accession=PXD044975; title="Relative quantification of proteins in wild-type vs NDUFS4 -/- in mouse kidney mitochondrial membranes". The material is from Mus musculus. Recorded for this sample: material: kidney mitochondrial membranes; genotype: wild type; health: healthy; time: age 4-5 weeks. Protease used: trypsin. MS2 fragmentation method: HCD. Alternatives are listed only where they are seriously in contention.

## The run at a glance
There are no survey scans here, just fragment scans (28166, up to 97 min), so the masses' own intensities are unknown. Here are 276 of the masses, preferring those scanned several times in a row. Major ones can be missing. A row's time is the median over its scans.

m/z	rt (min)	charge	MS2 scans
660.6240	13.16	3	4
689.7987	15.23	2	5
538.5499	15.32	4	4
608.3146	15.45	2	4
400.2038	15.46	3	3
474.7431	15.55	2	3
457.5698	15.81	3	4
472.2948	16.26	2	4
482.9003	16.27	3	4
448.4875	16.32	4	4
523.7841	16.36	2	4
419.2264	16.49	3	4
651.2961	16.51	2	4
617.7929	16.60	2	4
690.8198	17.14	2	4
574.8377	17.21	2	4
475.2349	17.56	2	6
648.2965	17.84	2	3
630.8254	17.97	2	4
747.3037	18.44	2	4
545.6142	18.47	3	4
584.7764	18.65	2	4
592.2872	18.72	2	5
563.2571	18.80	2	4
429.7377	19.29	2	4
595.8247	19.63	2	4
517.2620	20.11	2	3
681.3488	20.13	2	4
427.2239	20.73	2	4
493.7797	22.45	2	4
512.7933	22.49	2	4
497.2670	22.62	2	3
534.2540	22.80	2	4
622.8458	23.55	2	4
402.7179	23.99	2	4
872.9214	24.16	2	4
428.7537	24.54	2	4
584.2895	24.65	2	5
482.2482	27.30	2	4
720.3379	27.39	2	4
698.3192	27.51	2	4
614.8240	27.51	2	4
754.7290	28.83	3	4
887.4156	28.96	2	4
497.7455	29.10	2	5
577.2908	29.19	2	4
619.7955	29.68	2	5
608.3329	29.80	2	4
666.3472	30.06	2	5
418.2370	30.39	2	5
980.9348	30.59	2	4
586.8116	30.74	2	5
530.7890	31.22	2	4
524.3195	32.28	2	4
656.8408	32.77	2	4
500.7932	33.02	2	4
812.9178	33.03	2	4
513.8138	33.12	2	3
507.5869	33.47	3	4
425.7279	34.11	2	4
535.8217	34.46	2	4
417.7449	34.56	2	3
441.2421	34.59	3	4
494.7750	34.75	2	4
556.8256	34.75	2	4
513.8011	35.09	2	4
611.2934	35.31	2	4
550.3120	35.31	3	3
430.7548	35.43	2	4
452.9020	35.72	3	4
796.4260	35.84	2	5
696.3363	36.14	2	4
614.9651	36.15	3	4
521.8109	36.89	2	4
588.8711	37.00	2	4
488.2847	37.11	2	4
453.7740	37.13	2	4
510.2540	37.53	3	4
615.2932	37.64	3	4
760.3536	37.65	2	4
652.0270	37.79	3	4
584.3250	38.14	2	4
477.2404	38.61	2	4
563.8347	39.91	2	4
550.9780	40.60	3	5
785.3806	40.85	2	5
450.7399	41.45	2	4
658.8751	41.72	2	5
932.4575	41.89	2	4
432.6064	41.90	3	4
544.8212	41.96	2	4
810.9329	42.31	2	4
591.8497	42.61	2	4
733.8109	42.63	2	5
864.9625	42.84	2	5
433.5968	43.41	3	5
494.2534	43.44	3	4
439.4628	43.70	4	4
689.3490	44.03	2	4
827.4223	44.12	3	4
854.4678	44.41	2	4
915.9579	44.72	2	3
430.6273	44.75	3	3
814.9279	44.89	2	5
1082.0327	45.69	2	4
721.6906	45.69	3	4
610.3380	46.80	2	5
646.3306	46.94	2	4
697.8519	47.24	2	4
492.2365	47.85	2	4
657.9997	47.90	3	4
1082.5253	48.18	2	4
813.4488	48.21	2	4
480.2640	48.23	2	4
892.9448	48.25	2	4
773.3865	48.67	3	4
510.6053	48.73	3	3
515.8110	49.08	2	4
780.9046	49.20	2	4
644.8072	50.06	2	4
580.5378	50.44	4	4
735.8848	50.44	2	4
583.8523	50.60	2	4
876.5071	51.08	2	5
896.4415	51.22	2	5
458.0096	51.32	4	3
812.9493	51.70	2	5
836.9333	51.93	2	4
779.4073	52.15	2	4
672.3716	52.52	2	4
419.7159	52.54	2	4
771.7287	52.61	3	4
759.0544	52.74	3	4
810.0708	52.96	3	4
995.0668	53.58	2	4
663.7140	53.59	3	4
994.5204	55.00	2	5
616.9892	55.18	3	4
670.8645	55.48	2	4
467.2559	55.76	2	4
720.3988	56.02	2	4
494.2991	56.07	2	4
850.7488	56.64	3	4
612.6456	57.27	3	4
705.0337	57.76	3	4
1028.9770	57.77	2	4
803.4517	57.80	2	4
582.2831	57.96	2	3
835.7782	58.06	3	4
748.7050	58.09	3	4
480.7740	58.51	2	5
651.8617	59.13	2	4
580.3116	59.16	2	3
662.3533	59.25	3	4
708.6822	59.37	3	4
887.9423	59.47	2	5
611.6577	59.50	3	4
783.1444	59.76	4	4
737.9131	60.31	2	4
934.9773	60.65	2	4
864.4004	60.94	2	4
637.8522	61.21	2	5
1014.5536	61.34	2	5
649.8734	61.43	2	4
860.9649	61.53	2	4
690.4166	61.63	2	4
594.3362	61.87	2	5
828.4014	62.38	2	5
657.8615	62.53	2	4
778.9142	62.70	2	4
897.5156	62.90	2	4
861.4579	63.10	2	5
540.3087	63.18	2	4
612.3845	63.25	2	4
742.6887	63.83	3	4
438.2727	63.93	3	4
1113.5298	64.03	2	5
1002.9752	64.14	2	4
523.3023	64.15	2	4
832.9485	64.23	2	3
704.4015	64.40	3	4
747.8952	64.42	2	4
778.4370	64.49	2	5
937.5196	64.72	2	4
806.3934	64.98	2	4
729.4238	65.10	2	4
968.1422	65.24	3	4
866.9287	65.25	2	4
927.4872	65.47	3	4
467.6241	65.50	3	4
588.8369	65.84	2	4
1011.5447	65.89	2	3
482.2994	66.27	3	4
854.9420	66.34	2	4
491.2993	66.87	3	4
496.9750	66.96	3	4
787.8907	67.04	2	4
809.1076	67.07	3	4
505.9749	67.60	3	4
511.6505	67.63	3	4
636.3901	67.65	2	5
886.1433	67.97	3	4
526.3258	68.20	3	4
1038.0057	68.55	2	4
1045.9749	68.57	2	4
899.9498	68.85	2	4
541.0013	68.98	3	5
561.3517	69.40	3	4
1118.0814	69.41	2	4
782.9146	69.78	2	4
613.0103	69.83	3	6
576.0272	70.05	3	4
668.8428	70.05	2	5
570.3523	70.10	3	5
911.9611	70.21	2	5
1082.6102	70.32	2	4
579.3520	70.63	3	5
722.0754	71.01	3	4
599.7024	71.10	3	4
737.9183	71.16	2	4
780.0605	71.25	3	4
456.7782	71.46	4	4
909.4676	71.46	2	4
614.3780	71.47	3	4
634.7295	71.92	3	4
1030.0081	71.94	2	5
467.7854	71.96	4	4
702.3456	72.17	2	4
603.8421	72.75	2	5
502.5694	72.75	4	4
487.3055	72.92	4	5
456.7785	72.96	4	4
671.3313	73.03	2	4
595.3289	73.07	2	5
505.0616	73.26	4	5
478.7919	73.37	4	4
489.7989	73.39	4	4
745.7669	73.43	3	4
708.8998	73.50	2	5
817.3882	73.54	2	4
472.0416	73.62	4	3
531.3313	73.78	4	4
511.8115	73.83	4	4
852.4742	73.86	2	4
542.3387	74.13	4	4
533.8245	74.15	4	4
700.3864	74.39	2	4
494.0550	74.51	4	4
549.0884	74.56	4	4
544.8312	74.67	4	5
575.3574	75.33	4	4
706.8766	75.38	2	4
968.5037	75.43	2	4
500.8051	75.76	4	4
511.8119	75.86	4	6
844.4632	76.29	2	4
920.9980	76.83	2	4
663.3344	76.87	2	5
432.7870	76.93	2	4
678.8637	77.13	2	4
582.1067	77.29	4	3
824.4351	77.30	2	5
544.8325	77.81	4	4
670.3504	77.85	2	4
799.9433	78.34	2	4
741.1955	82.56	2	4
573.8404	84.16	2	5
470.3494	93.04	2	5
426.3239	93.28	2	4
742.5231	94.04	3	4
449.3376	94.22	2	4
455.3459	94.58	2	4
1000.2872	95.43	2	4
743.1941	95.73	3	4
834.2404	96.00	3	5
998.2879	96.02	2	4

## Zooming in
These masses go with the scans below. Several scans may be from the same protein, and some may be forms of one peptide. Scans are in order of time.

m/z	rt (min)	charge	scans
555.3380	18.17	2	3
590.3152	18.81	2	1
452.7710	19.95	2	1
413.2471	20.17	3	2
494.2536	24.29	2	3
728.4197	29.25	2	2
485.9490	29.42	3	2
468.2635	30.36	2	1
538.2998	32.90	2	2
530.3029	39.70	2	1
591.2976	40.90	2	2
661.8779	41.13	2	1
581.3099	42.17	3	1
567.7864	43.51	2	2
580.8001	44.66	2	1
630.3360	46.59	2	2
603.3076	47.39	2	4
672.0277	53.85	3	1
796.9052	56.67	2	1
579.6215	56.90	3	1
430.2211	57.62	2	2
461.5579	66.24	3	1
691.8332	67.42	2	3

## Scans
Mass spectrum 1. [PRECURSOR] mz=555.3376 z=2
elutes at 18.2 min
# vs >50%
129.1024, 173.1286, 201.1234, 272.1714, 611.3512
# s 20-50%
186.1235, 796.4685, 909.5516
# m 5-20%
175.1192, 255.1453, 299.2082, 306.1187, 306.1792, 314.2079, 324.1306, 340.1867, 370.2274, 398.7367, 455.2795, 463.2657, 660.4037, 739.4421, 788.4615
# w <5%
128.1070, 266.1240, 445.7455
Match: TVIGKPIEPR
ID confidence: 99%
Labelled peaks: 173.1286: a2, 175.1192: y1, 186.1235: GK internal, 201.1234: b2, 255.1453: y2-NH3, 272.1714: y2, 299.2082: IGK internal, 306.1792: y5++, 314.2079: b3, 340.1867: PIE internal, 370.2274: y6++, 398.7367: y7++, 455.2795: y8++, 611.3512: y5, 739.4421: y6, 796.4685: y7, 909.5516: y8

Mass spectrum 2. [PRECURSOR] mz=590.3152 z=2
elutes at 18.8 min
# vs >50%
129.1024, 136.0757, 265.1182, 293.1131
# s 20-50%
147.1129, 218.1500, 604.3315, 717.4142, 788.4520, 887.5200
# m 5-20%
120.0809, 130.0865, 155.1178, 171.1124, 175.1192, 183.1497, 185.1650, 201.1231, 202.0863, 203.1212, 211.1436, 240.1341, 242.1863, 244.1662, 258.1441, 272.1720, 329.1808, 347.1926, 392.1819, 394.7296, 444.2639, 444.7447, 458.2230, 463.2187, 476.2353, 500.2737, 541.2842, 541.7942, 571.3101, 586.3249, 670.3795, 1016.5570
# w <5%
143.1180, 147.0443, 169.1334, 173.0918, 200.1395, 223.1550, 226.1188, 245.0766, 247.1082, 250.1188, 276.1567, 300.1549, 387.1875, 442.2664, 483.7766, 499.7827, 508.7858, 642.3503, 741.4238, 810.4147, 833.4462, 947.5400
Match: YEVAIKEEAK
ID confidence: 99%
Labelled peaks: 129.1024: y1-H2O, 130.0865: y1-NH3, 136.0757: immonium Y, 143.1180: VA-CO internal, 147.1129: y1, 171.1124: VA internal, 200.1395: y2-H2O, 201.1231: y2-NH3, 218.1500: y2, 240.1341: KE-H2O internal, 242.1863: IK internal, 258.1441: KE internal, 265.1182: a2, 293.1131: b2, 300.1549: EVA internal, 329.1808: y3-H2O, 347.1926: y3, 387.1875: KEE internal, 392.1819: b3, 394.7296: y7++, 442.2664: AIKE internal, 444.2639: y8++, 458.2230: y4-H2O, 463.2187: b4, 476.2353: y4, 499.7827: y9-H2O++, 500.2737: y9-NH3++, 508.7858: y9++, 586.3249: y5-H2O, 604.3315: y5, 717.4142: y6, 788.4520: y7, 833.4462: b7, 887.5200: y8, 1016.5570: y9

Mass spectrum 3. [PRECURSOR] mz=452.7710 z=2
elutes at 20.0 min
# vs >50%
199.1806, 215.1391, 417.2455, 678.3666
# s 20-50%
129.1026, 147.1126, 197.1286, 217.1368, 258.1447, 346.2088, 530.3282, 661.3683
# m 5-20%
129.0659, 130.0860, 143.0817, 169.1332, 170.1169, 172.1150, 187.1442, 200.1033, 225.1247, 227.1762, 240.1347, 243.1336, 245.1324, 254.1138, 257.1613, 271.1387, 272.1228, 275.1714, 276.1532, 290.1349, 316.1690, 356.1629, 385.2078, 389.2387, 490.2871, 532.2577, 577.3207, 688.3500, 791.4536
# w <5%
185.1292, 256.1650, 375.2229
Match: IITSTLEK
ID confidence: 99%
Labelled peaks: 129.1026: y1-H2O, 130.0860: y1-NH3, 147.1126: y1, 199.1806: a2, 227.1762: b2, 258.1447: y2-H2O, 272.1228: TST-H2O internal, 276.1532: y2, 290.1349: TST internal, 389.2387: y3, 490.2871: y4, 577.3207: y5, 678.3666: y6, 791.4536: y7
Probably co-isolated: EIMIAAQK [z=2] - 243.1336: b2, 275.1714: y2, 346.2088: y3, 417.2455: y4, 530.3282: y5, 661.3683: y6

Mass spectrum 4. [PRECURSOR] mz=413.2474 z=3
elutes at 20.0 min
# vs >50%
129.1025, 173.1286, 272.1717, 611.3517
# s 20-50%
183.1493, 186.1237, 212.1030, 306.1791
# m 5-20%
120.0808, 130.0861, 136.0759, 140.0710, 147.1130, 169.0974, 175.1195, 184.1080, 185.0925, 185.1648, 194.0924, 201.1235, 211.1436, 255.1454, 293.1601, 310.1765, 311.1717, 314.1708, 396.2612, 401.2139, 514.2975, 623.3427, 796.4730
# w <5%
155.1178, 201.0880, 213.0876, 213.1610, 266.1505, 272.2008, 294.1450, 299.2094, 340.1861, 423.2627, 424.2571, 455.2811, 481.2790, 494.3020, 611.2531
Relative to scan 1, this peptide measures about 128.06 Da heavier. Recurring here: that scan's y1, y2, y5, y5++, y7 and y8++.
Match: QTVIGKPIEPR
ID confidence: 99%
Labelled peaks: 173.1286: TV-CO internal, 175.1195: y1, 183.1493: PI-CO internal, 185.1648: VI-CO internal, 186.1237: GK internal, 201.1235: TV internal, 211.1436: PI internal, 212.1030: b2-H2O, 213.0876: b2-NH3, 213.1610: VI internal, 255.1454: y2-NH3, 272.1717: y2, 299.2094: IGK internal, 306.1791: y5++, 311.1717: b3-H2O, 340.1861: PIE internal, 396.2612: IGKP internal, 401.2139: y3, 424.2571: b4-H2O, 455.2811: y8++, 481.2790: b5-H2O, 514.2975: y4, 611.3517: y5, 796.4730: y7

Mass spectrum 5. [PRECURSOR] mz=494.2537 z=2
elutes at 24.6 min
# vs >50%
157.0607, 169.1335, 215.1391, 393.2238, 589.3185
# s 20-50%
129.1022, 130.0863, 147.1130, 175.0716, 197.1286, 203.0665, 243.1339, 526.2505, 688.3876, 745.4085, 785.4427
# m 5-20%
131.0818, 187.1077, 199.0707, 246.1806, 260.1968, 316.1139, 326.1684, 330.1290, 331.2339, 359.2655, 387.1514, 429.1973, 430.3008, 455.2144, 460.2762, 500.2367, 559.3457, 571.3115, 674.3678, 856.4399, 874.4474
Match: SDPVEEAIK
ID confidence: 99%
Labelled peaks: 129.1022: y1-H2O, 130.0863: y1-NH3, 147.1130: y1, 175.0716: a2, 203.0665: b2, 260.1968: y2, 326.1684: PVE internal, 330.1290: EEA internal, 331.2339: y3, 393.2238: y7++, 455.2144: PVEE internal, 460.2762: y4, 526.2505: PVEEA internal, 571.3115: y5-H2O, 589.3185: y5, 688.3876: y6, 785.4427: y7
Probably co-isolated: LEADALEVK [z=2] - 243.1339: b2, 246.1806: y2, 429.1973: b4, 500.2367: b5, 559.3457: y5, 674.3678: y6, 745.4085: y7, 874.4474: y8

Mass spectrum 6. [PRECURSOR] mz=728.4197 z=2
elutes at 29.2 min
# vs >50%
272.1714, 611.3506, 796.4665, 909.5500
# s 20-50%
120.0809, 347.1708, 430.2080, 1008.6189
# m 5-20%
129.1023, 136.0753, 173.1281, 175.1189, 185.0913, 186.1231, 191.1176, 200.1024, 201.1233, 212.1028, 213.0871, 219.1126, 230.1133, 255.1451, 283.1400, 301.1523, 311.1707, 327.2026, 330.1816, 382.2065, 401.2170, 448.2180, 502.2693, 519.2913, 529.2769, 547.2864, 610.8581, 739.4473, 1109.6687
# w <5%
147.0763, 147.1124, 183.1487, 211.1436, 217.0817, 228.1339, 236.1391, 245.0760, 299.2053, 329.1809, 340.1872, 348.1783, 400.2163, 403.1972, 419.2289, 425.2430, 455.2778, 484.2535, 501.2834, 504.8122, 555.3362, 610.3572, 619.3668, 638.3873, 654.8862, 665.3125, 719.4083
Against scan 4, this peptide measures about 218.10 Da heavier. Shared peaks include scan 4's y1, y2, y3, y5, y7 and y8++.
Match: FAQTVIGKPIEPR
ID confidence: 99%
Labelled peaks: 120.0809: immonium F, 173.1281: TV-CO internal, 175.1189: y1, 183.1487: PI-CO internal, 186.1231: GK internal, 191.1176: a2, 200.1024: AQ internal, 201.1233: TV internal, 211.1436: PI internal, 212.1028: QT-H2O internal, 219.1126: b2, 230.1133: QT internal, 255.1451: y2-NH3, 272.1714: y2, 283.1400: AQT-H2O internal, 299.2053: IGK internal, 301.1523: AQT internal, 311.1707: QTV-H2O internal, 329.1809: QTV internal, 340.1872: PIE internal, 347.1708: b3, 400.2163: AQTV internal, 401.2170: y3, 430.2080: b4-H2O, 448.2180: b4, 455.2778: y8++, 504.8122: y9++, 519.2913: a5, 529.2769: b5-H2O, 547.2864: b5, 555.3362: y10++, 610.3572: y11-H2O++, 610.8581: y11-NH3++, 611.3506: y5, 619.3668: y11++, 654.8862: y12++, 719.4083: prec-H2O++, 739.4473: y6, 796.4665: y7, 909.5500: y8, 1008.6189: y9, 1109.6687: y10

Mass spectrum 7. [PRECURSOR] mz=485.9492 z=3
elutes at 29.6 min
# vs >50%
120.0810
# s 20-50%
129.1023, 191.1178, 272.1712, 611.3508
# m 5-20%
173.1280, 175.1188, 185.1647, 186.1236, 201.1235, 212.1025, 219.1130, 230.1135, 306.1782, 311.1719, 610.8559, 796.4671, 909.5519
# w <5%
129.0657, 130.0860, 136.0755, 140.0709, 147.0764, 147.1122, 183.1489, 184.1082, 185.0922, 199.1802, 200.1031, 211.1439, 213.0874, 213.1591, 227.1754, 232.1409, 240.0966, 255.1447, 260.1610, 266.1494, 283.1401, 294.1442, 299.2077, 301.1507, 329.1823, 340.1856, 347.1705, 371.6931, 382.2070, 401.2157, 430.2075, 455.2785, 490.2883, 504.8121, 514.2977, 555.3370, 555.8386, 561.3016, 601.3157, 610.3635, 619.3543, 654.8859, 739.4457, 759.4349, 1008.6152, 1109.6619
Same neutral mass as scan 6, at another charge and at about the same time. Recurring here: scan 6's y7, y8, y8++, y9, y9++, y10, y10++ and y12++.
Match: FAQTVIGKPIEPR
ID confidence: 99%
Labelled peaks: 120.0810: immonium F, 173.1280: TV-CO internal, 175.1188: y1, 183.1489: PI-CO internal, 185.1647: VI-CO internal, 186.1236: GK internal, 191.1178: a2, 200.1031: AQ internal, 201.1235: TV internal, 211.1439: PI internal, 212.1025: QT-H2O internal, 213.1591: VI internal, 219.1130: b2, 230.1135: QT internal, 255.1447: y2-NH3, 272.1712: y2, 283.1401: AQT-H2O internal, 299.2077: IGK internal, 301.1507: AQT internal, 306.1782: y5++, 311.1719: QTV-H2O internal, 329.1823: QTV internal, 340.1856: PIE internal, 347.1705: b3, 401.2157: y3, 430.2075: b4-H2O, 455.2785: y8++, 504.8121: y9++, 514.2977: y4, 555.3370: y10++, 555.8386: y10++ 13C, 610.3635: y11-H2O++, 610.8559: y11-NH3++, 611.3508: y5, 654.8859: y12++, 739.4457: y6, 796.4671: y7, 909.5519: y8, 1008.6152: y9, 1109.6619: y10

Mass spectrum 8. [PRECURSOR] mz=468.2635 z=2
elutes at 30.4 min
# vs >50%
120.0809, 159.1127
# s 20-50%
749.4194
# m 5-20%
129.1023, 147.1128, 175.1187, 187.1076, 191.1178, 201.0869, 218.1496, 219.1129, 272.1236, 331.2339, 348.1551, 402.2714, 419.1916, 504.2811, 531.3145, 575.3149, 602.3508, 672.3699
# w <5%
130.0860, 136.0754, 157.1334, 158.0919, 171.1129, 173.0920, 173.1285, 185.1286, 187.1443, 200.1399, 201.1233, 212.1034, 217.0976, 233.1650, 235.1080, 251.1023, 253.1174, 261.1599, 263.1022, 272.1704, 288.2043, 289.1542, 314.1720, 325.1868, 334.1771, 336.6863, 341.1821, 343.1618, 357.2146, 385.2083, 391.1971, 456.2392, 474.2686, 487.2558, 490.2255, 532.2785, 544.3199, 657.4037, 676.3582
Match: SVFAEAIAK
ID confidence: 99%
Labelled peaks: 120.0809: immonium F, 129.1023: y1-H2O, 130.0860: y1-NH3, 147.1128: y1, 157.1334: AI-CO internal, 159.1127: a2, 173.0920: AE-CO internal, 185.1286: AI internal, 187.1076: b2, 191.1178: FA-CO internal, 200.1399: y2-H2O, 201.0869: AE internal, 201.1233: y2-NH3, 218.1496: y2, 219.1129: FA internal, 272.1236: AEA internal, 314.1720: EAI internal, 331.2339: y3, 334.1771: b3, 348.1551: FAE internal, 385.2083: AEAI internal, 402.2714: y4, 419.1916: FAEA internal, 531.3145: y5, 602.3508: y6, 749.4194: y7

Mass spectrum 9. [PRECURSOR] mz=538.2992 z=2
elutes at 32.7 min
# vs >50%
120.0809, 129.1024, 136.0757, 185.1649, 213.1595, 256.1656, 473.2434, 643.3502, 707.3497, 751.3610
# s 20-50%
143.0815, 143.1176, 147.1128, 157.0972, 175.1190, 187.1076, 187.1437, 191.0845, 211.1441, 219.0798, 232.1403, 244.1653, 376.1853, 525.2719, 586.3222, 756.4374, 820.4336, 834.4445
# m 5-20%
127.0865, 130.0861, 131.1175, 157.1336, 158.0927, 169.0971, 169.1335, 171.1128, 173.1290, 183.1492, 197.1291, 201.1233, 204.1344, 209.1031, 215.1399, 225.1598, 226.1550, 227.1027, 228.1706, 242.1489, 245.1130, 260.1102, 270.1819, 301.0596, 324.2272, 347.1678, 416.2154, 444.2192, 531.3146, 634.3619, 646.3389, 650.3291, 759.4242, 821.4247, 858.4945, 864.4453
Match: VGVLGLGTM[Oxidation]GR
ID confidence: 99%
Labelled peaks: 129.1024: a2, 157.0972: b2, 158.0927: y1-NH3, 175.1190: y1, 228.1706: a3, 232.1403: y2, 256.1656: b3, 270.1819: GVL internal, 473.2434: y5-CH4SO, 643.3502: y7-CH4SO, 650.3291: y6, 707.3497: y7, 756.4374: y8-CH4SO, 820.4336: y8

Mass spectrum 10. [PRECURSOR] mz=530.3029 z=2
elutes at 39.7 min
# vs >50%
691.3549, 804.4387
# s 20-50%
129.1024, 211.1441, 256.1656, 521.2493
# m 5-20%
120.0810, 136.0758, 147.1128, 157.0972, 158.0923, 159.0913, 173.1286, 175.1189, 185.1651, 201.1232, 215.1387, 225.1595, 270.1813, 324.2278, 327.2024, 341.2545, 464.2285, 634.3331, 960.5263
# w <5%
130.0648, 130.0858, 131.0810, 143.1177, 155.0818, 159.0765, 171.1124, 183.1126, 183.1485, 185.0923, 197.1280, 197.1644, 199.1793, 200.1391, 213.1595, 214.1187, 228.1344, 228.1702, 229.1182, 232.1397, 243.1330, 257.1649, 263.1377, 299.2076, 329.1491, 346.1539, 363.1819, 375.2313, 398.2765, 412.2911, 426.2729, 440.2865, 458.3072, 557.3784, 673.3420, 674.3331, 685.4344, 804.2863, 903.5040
Compared with scan 9, the neutral mass is about 15.99 Da lighter. The peaks in common include that scan's b2, b3, y1 and y2. Moved by the same mass: that scan's y6 to 634.3331, y7 to 691.3549, y8 to 804.4387.
Match: VGVLGLGTMGR
ID confidence: 99%
Labelled peaks: 129.1024: a2, 131.0810: GT-CO internal, 143.1177: LG-CO internal, 157.0972: b2, 158.0923: y1-NH3, 159.0765: GT internal, 171.1124: LG internal, 175.1189: y1, 185.1651: VL-CO internal, 213.1595: VL internal, 228.1344: GLG internal, 228.1702: a3, 232.1397: y2, 256.1656: b3, 270.1813: GVL internal, 327.2024: GVLG internal, 346.1539: y3-NH3, 363.1819: y3, 398.2765: a5, 426.2729: b5, 464.2285: y4, 521.2493: y5, 634.3331: y6, 673.3420: y7-H2O, 674.3331: y7-NH3, 691.3549: y7, 804.4387: y8, 903.5040: y9, 960.5263: y10

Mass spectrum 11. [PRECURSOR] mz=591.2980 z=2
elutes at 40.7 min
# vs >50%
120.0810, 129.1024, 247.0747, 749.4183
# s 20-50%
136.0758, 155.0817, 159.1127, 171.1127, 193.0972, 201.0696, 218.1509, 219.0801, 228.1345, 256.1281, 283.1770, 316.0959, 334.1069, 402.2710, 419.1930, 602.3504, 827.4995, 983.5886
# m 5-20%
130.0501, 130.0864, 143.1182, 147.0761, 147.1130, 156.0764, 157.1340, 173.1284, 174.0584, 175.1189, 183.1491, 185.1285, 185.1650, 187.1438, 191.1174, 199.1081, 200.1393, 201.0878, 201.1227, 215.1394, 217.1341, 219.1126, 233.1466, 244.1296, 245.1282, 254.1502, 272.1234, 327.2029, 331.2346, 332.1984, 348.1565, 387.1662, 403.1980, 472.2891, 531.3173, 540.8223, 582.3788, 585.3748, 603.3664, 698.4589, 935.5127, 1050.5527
Against scan 8, this peptide measures about 246.07 Da heavier. Shared peaks include scan 8's y1, y2, y3, y4, y5, y6 and y7.
Match: MDSVFAEAIAK
ID confidence: 99%
Labelled peaks: 120.0810: immonium F, 129.1024: y1-H2O, 130.0864: y1-NH3, 147.1130: y1, 200.1393: y2-H2O, 201.1227: y2-NH3, 218.1509: y2, 219.0801: a2, 247.0747: b2, 272.1234: AEA internal, 316.0959: b3-H2O, 331.2346: y3, 334.1069: b3, 348.1565: FAE internal, 402.2710: y4, 419.1930: FAEA internal, 531.3173: y5, 602.3504: y6, 749.4183: y7, 935.5127: y9, 1050.5527: y10

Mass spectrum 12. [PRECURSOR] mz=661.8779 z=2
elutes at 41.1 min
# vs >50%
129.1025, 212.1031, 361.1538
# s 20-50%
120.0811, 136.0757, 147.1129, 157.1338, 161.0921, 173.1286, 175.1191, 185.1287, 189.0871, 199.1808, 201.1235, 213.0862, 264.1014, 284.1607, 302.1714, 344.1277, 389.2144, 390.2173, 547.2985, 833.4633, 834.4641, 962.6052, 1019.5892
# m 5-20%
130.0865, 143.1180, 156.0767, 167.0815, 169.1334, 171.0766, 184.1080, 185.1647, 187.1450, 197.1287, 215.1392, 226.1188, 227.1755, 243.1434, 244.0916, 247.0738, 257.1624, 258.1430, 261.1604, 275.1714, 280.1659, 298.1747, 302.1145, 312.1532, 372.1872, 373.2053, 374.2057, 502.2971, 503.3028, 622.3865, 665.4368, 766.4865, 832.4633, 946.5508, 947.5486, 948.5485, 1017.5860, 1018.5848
Match: ILNKPVPSLPNM
ID confidence: 65%
Competing matches: other (prob. 35%)
Labelled peaks: 199.1808: a2, 227.1755: b2, 247.0738: y2-NH3, 264.1014: y2, 344.1277: y3-NH3, 361.1538: y3, 665.4368: b6, 962.6052: b9

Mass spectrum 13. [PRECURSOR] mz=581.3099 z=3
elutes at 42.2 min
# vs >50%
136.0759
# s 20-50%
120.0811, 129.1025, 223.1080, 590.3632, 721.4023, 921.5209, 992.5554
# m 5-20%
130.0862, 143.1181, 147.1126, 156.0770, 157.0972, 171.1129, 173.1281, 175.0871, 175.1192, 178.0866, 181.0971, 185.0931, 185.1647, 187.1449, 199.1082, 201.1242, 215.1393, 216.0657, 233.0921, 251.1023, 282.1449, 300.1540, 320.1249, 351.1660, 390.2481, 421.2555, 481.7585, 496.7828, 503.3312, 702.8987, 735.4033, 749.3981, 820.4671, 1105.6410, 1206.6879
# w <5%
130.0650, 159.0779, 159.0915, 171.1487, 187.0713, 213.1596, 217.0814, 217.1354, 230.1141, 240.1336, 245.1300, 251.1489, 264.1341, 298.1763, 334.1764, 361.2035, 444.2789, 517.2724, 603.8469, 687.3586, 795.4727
Match: YSSPTTIATVMSLSKR
ID confidence: 99%
Labelled peaks: 136.0759: immonium Y, 157.0972: SP-CO internal, 171.1129: PT-CO internal, 173.1281: TV-CO internal, 175.1192: y1, 181.0971: PT-H2O internal, 185.0931: SP internal, 187.1449: TI-CO internal, 199.1082: PT internal, 201.1242: TV internal, 215.1393: TI internal, 223.1080: a2, 233.0921: b2-H2O, 251.1023: b2, 282.1449: PTT-H2O internal, 300.1540: PTT internal, 320.1249: b3-H2O, 361.2035: y6++, 390.2481: y3, 496.7828: y9++, 503.3312: y4, 590.3632: y5, 603.8469: y11++, 702.8987: y13++, 721.4023: y6, 820.4671: y7, 921.5209: y8, 992.5554: y9, 1105.6410: y10, 1206.6879: y11

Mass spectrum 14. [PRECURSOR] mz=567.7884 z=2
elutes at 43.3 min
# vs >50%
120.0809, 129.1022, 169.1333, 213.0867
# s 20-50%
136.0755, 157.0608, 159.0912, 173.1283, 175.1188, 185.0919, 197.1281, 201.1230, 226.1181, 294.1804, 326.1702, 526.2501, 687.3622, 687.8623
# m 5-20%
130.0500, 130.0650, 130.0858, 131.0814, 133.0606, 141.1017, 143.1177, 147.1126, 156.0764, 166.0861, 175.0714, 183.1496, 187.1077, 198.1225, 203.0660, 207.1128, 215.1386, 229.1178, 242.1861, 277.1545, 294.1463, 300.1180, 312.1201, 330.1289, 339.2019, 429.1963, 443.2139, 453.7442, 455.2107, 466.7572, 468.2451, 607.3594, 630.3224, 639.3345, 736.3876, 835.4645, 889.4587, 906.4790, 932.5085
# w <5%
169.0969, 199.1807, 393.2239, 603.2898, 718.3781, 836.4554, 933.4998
Against scan 5, the neutral mass is about 147.07 Da heavier. Shared peaks include that scan's b2. Moved by the same mass, divided by the ion's charge: that scan's y1 to 294.1804 (y2 here), y5 to 736.3876 (y6 here), y7 to 932.5085 (y8 here), y7++ to 466.7572 (y8++ here).
Match: SDPVEEAIKF
ID confidence: 80%
Competing matches: other (prob. 20%)
Labelled peaks: 120.0809: immonium F, 166.0861: y1, 175.0714: a2, 203.0660: b2, 277.1545: y2-NH3, 294.1804: y2, 300.1180: b3, 466.7572: y8++, 718.3781: y6-H2O, 736.3876: y6, 932.5085: y8

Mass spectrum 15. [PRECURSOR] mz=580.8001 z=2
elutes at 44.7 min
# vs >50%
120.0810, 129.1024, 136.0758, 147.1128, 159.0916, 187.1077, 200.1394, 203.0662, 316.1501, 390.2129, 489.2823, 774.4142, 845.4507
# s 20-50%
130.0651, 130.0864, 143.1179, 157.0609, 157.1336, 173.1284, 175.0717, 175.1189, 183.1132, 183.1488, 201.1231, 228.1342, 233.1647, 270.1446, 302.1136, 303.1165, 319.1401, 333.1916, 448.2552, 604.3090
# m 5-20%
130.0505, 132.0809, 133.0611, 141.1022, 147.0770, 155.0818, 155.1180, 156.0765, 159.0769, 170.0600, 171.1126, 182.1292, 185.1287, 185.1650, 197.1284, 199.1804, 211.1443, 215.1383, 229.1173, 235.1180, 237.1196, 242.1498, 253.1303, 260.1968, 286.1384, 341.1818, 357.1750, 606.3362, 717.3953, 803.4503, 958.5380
Match: SDLAGLDVGWK
ID confidence: 99%
Labelled peaks: 129.1024: y1-H2O, 130.0864: y1-NH3, 147.1128: y1, 159.0916: immonium W, 175.0717: a2, 203.0662: b2, 242.1498: LAG internal, 286.1384: GLD internal, 316.1501: b3, 333.1916: y2, 357.1750: DLAG internal, 390.2129: y3, 489.2823: y4, 604.3090: y5, 717.3953: y6, 774.4142: y7, 845.4507: y8, 958.5380: y9

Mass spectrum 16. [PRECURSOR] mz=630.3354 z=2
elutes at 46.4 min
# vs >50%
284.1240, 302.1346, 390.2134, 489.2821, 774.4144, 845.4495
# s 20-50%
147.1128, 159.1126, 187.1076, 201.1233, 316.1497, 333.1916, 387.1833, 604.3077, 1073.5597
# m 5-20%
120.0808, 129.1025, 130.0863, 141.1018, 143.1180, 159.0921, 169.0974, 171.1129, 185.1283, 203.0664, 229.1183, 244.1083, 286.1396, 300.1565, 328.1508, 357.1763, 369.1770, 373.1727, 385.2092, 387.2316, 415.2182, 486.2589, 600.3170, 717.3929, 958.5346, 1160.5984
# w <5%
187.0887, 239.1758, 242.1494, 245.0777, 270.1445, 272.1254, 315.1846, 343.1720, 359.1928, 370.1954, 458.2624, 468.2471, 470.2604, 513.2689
Against scan 15, this peptide measures about 99.07 Da heavier. The peaks in common include that scan's y2, y3, y4, y5, y6, y7, y8 and y9. Moved by the same mass: scan 15's b2 to 302.1346 (b3 here), b3 to 415.2182 (b4 here).
Match: VSDLAGLDVGWK
ID confidence: 99%
Labelled peaks: 129.1025: y1-H2O, 130.0863: y1-NH3, 143.1180: GL-CO internal, 147.1128: y1, 159.0921: immonium W, 159.1126: a2, 169.0974: b2-H2O, 171.1129: GL internal, 185.1283: LA internal, 187.1076: b2, 201.1233: DL-CO internal, 203.0664: SD internal, 229.1183: DL internal, 242.1494: LAG internal, 244.1083: GW internal, 272.1254: DVG internal, 284.1240: b3-H2O, 286.1396: GLD internal, 300.1565: DLA internal, 302.1346: b3, 316.1497: SDL internal, 333.1916: y2, 357.1763: DLAG internal, 385.2092: GLDV internal, 390.2134: y3, 415.2182: b4, 458.2624: a5, 468.2471: b5-H2O, 486.2589: b5, 489.2821: y4, 604.3077: y5, 717.3929: y6, 774.4144: y7, 845.4495: y8, 958.5346: y9, 1073.5597: y10, 1160.5984: y11

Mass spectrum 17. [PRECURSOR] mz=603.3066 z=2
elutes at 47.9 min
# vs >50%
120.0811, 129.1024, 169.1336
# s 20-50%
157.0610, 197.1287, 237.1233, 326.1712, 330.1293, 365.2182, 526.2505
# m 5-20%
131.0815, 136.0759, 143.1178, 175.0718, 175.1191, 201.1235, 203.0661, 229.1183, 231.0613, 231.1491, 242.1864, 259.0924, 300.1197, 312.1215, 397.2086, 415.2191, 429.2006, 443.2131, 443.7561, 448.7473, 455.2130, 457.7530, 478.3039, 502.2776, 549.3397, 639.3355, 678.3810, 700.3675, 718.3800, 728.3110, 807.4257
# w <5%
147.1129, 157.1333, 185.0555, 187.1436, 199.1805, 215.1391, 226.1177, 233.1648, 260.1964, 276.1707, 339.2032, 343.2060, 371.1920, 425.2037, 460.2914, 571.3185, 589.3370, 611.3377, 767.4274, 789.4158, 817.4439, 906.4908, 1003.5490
Compared with scan 5, this peptide measures about 218.11 Da heavier. Recurring here: that scan's b2. Shifted by that mass: scan 5's y1 to 365.2182 (y3 here), y2 to 478.3039 (y4 here), y3 to 549.3397 (y5 here), y4 to 678.3810 (y6 here), y5 to 807.4257 (y7 here).
Match: SDPVEEAIKFA
ID confidence: 99%
Labelled peaks: 120.0811: immonium F, 175.0718: a2, 185.0555: b2-H2O, 203.0661: b2, 237.1233: y2, 300.1197: b3, 312.1215: EEA-H2O internal, 326.1712: PVE internal, 330.1293: EEA internal, 365.2182: y3, 429.2006: VEEA internal, 443.2131: EEAI internal, 455.2130: PVEE internal, 460.2914: y4-H2O, 478.3039: y4, 502.2776: y9++, 526.2505: PVEEA internal, 549.3397: y5, 639.3355: PVEEAI internal, 678.3810: y6, 728.3110: b7, 789.4158: y7-H2O, 807.4257: y7, 906.4908: y8, 1003.5490: y9

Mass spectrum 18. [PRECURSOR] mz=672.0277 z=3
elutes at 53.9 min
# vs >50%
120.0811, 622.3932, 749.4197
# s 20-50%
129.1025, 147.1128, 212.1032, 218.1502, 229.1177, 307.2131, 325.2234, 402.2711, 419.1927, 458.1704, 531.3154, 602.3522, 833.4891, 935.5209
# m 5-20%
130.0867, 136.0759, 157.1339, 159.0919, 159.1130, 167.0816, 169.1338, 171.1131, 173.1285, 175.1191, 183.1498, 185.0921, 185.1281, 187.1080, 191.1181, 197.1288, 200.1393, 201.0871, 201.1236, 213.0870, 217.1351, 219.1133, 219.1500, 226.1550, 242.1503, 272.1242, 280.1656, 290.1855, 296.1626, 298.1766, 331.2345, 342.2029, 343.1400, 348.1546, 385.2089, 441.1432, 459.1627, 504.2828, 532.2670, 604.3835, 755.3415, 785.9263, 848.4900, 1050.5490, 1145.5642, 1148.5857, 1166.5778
Relative to scan 11, this peptide measures about 832.48 Da heavier. Shared peaks include that scan's y2, y3, y4, y5, y6, y7, y9 and y10.
Match: KPVPSLPNMDSVFAEAIAK
ID confidence: 99%
Labelled peaks: 120.0811: immonium F, 129.1025: y1-H2O, 130.0867: y1-NH3, 147.1128: y1, 157.1339: AI-CO internal, 159.1130: SV-CO internal, 167.0816: PS-H2O internal, 169.1338: PV-CO internal, 185.0921: PS internal, 185.1281: AI internal, 187.1080: SV internal, 191.1181: FA-CO internal, 197.1288: PV internal, 200.1393: y2-H2O, 201.0871: AE internal, 201.1236: y2-NH3, 212.1032: PN internal, 218.1502: y2, 219.1133: FA internal, 226.1550: b2, 272.1242: AEA internal, 280.1656: PSL-H2O internal, 298.1766: PSL internal, 307.2131: b3-H2O, 325.2234: b3, 331.2345: y3, 348.1546: FAE internal, 385.2089: AEAI internal, 402.2711: y4, 419.1927: FAEA internal, 458.1704: PNMD internal, 531.3154: y5, 602.3522: y6, 604.3835: b6-H2O, 622.3932: b6, 749.4197: y7, 833.4891: b8, 848.4900: y8, 935.5209: y9, 1050.5490: y10, 1148.5857: b11-H2O

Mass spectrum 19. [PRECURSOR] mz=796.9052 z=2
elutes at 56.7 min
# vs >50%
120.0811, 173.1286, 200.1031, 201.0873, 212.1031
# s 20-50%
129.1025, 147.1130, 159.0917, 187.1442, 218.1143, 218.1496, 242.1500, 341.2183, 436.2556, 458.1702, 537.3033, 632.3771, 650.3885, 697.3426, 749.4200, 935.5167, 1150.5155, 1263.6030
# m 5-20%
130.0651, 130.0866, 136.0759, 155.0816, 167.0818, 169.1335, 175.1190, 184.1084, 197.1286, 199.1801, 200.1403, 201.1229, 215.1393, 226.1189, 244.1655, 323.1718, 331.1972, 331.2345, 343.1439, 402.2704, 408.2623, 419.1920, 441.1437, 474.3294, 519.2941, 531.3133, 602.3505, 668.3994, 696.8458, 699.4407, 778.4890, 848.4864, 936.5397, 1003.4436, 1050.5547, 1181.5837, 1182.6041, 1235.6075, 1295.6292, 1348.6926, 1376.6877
Relative to scan 11, the neutral mass is about 411.21 Da heavier. Recurring here: that scan's y2, y3, y4, y5, y6, y7, y9 and y10.
Match: SLPNMDSVFAEAIAK
ID confidence: 99%
Labelled peaks: 120.0811: immonium F, 129.1025: y1-H2O, 130.0866: y1-NH3, 147.1130: y1, 173.1286: a2, 200.1403: y2-H2O, 201.1229: b2, 218.1496: y2, 331.2345: y3, 343.1439: PNM internal, 402.2704: y4, 419.1920: FAEA internal, 458.1702: PNMD internal, 531.3133: y5, 602.3505: y6, 696.8458: y13++, 697.3426: y13++ 13C, 749.4200: y7, 848.4864: y8, 935.5167: y9, 1050.5547: y10, 1181.5837: y11, 1295.6292: y12

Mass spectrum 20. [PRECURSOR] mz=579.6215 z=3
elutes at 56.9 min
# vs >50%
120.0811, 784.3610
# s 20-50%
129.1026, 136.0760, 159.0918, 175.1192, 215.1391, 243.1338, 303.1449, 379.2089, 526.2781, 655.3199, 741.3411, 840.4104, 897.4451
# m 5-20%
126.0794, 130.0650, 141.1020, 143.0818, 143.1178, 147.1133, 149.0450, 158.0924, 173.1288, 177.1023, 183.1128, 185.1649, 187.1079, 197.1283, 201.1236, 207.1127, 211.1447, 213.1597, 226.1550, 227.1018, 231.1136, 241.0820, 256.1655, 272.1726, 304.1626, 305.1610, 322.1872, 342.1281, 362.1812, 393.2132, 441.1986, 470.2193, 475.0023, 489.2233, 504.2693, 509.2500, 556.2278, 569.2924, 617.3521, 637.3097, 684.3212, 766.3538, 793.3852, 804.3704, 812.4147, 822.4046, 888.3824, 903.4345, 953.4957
Match: KPEDVDGVLEEFGFR
ID confidence: 99%
Labelled peaks: 120.0811: immonium F, 158.0924: y1-NH3, 175.1192: y1, 185.1649: VL-CO internal, 213.1597: VL internal, 215.1391: LE-CO internal, 226.1550: b2, 227.1018: b4-NH3++, 243.1338: LE internal, 305.1610: y2-NH3, 322.1872: y2, 342.1281: PED internal, 362.1812: y3-NH3, 379.2089: y3, 441.1986: PEDV internal, 509.2500: y4-NH3, 526.2781: y4, 556.2278: PEDVD internal, 569.2924: b5, 637.3097: y5-H2O, 655.3199: y5, 684.3212: b6, 741.3411: b7, 766.3538: y6-H2O, 784.3610: y6, 812.4147: a8, 822.4046: b8-H2O, 840.4104: b8, 897.4451: y7, 953.4957: b9

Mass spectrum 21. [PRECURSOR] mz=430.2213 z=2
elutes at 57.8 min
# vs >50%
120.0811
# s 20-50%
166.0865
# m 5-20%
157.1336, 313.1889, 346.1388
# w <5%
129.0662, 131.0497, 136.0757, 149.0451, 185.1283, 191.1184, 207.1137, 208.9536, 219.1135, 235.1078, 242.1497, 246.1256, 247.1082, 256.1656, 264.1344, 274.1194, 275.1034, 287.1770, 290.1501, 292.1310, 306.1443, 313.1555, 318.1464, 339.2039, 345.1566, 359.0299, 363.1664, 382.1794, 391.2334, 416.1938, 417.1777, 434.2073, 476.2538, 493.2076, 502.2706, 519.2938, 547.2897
Match: ALQYAFF
ID confidence: 90%
Labelled peaks: 120.0811: immonium F, 136.0757: immonium Y, 157.1336: a2, 166.0865: y1, 185.1283: b2, 191.1184: AF-CO internal, 207.1137: YA-CO internal, 219.1135: AF internal, 235.1078: YA internal, 242.1497: LQ internal, 264.1344: QY-CO internal, 292.1310: QY internal, 313.1555: y2, 313.1889: b3, 363.1664: QYA internal, 382.1794: YAF internal, 476.2538: b4, 519.2938: a5, 547.2897: b5

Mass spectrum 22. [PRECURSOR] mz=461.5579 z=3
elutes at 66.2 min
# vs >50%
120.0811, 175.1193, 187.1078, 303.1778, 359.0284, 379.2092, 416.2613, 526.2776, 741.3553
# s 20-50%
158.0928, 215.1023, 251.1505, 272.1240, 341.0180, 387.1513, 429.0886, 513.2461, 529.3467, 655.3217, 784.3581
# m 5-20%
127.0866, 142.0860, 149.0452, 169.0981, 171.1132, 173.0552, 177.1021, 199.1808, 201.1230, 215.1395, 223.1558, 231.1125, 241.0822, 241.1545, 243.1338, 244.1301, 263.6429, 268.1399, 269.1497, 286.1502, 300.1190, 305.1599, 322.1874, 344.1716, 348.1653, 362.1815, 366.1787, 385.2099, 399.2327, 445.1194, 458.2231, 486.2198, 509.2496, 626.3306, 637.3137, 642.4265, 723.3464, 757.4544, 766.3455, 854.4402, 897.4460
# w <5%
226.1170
Compared with scan 20, this peptide measures about 354.19 Da lighter. Shared peaks include scan 20's y1, y2, y3, y4, y5, y6 and y7. Moved by the same mass: that scan's b5 to 215.1023 (b2 here), b7 to 387.1513 (b4 here), b8 to 486.2198 (b5 here).
Match: DVDGVLEEFGFR
ID confidence: 99%
Labelled peaks: 120.0811: immonium F, 158.0928: y1-NH3, 173.0552: DG internal, 175.1193: y1, 187.1078: a2, 215.1023: b2, 215.1395: LE-CO internal, 243.1338: LE internal, 263.6429: y4++, 272.1240: VDG internal, 305.1599: y2-NH3, 322.1874: y2, 362.1815: y3-NH3, 379.2092: y3, 385.2099: DGVL internal, 387.1513: b4, 458.2231: a5, 486.2198: b5, 509.2496: y4-NH3, 526.2776: y4, 637.3137: y5-H2O, 655.3217: y5, 766.3455: y6-H2O, 784.3581: y6, 897.4460: y7

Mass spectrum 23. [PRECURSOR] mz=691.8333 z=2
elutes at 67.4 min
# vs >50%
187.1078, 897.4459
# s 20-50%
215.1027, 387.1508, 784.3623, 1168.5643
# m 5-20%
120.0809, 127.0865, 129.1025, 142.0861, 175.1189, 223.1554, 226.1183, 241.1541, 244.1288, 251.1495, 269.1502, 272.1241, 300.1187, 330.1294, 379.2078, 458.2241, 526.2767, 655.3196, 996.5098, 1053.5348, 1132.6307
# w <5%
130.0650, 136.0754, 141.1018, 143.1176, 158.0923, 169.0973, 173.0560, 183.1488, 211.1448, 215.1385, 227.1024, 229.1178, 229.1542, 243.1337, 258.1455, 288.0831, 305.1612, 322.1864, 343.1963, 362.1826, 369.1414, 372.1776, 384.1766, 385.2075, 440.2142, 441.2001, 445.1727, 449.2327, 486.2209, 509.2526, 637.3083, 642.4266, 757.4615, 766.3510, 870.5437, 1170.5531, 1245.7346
The same neutral mass as scan 22, at another charge. Shared peaks include that scan's b5, y1, y2, y3, y4, y5, y6 and y7.
Match: DVDGVLEEFGFR
ID confidence: 99%
Labelled peaks: 120.0809: immonium F, 158.0923: y1-NH3, 173.0560: DG internal, 175.1189: y1, 187.1078: a2, 215.1027: b2, 215.1385: LE-CO internal, 243.1337: LE internal, 272.1241: VDG internal, 305.1612: y2-NH3, 322.1864: y2, 330.1294: b3, 362.1826: y3-NH3, 369.1414: b4-H2O, 372.1776: LEE internal, 379.2078: y3, 385.2075: DGVL internal, 387.1508: b4, 458.2241: a5, 486.2209: b5, 509.2526: y4-NH3, 526.2767: y4, 637.3083: y5-H2O, 655.3196: y5, 766.3510: y6-H2O, 784.3623: y6, 897.4459: y7, 996.5098: y8, 1053.5348: y9, 1168.5643: y10

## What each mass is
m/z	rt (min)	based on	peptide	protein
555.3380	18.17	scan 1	TVIGKPIEPR	Ehhadh
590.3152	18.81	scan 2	YEVAIKEEAK	Ehhadh
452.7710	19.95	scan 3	IITSTLEK	Ehhadh
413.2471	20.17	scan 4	QTVIGKPIEPR	Ehhadh
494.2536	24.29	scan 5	SDPVEEAIK	Ehhadh
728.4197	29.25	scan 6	FAQTVIGKPIEPR	Ehhadh
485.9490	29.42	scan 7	FAQTVIGKPIEPR	Ehhadh
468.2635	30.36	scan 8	SVFAEAIAK	Ehhadh
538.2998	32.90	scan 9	VGVLGLGTM[Oxidation]GR	Ehhadh
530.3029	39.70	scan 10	VGVLGLGTMGR	Ehhadh
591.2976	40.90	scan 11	MDSVFAEAIAK	Ehhadh
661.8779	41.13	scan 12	ILNKPVPSLPNM (uncertain)	Ehhadh, if the peptide is right
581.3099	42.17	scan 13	YSSPTTIATVMSLSKR	Ehhadh
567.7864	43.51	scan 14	SDPVEEAIKF (uncertain)	Ehhadh, if the peptide is right
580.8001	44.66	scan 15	SDLAGLDVGWK	Ehhadh
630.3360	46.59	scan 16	VSDLAGLDVGWK	Ehhadh
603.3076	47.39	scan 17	SDPVEEAIKFA	Ehhadh
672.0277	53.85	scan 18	KPVPSLPNMDSVFAEAIAK	Ehhadh
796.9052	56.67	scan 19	SLPNMDSVFAEAIAK	Ehhadh
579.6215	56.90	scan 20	KPEDVDGVLEEFGFR	Ehhadh
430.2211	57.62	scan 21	ALQYAFF	Ehhadh
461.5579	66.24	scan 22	DVDGVLEEFGFR	Ehhadh
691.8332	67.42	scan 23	DVDGVLEEFGFR	Ehhadh

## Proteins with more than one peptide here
- Scans 1, 2, 3, 4, 5, 6, 7, 8, 9, 10, 11, 13, 15, 16, 17, 18, 19, 20, 21, 22 and 23: 18 peptides of Peroxisomal bifunctional enzyme (Ehhadh, Q9DBM2). These scans cover residues 173-194, 199-217, 243-252, 265-271, 298-308, 337-344, 445-460, 496-510 and 516-527 of its 718 residues. Scans 12 and 14 may belong here too.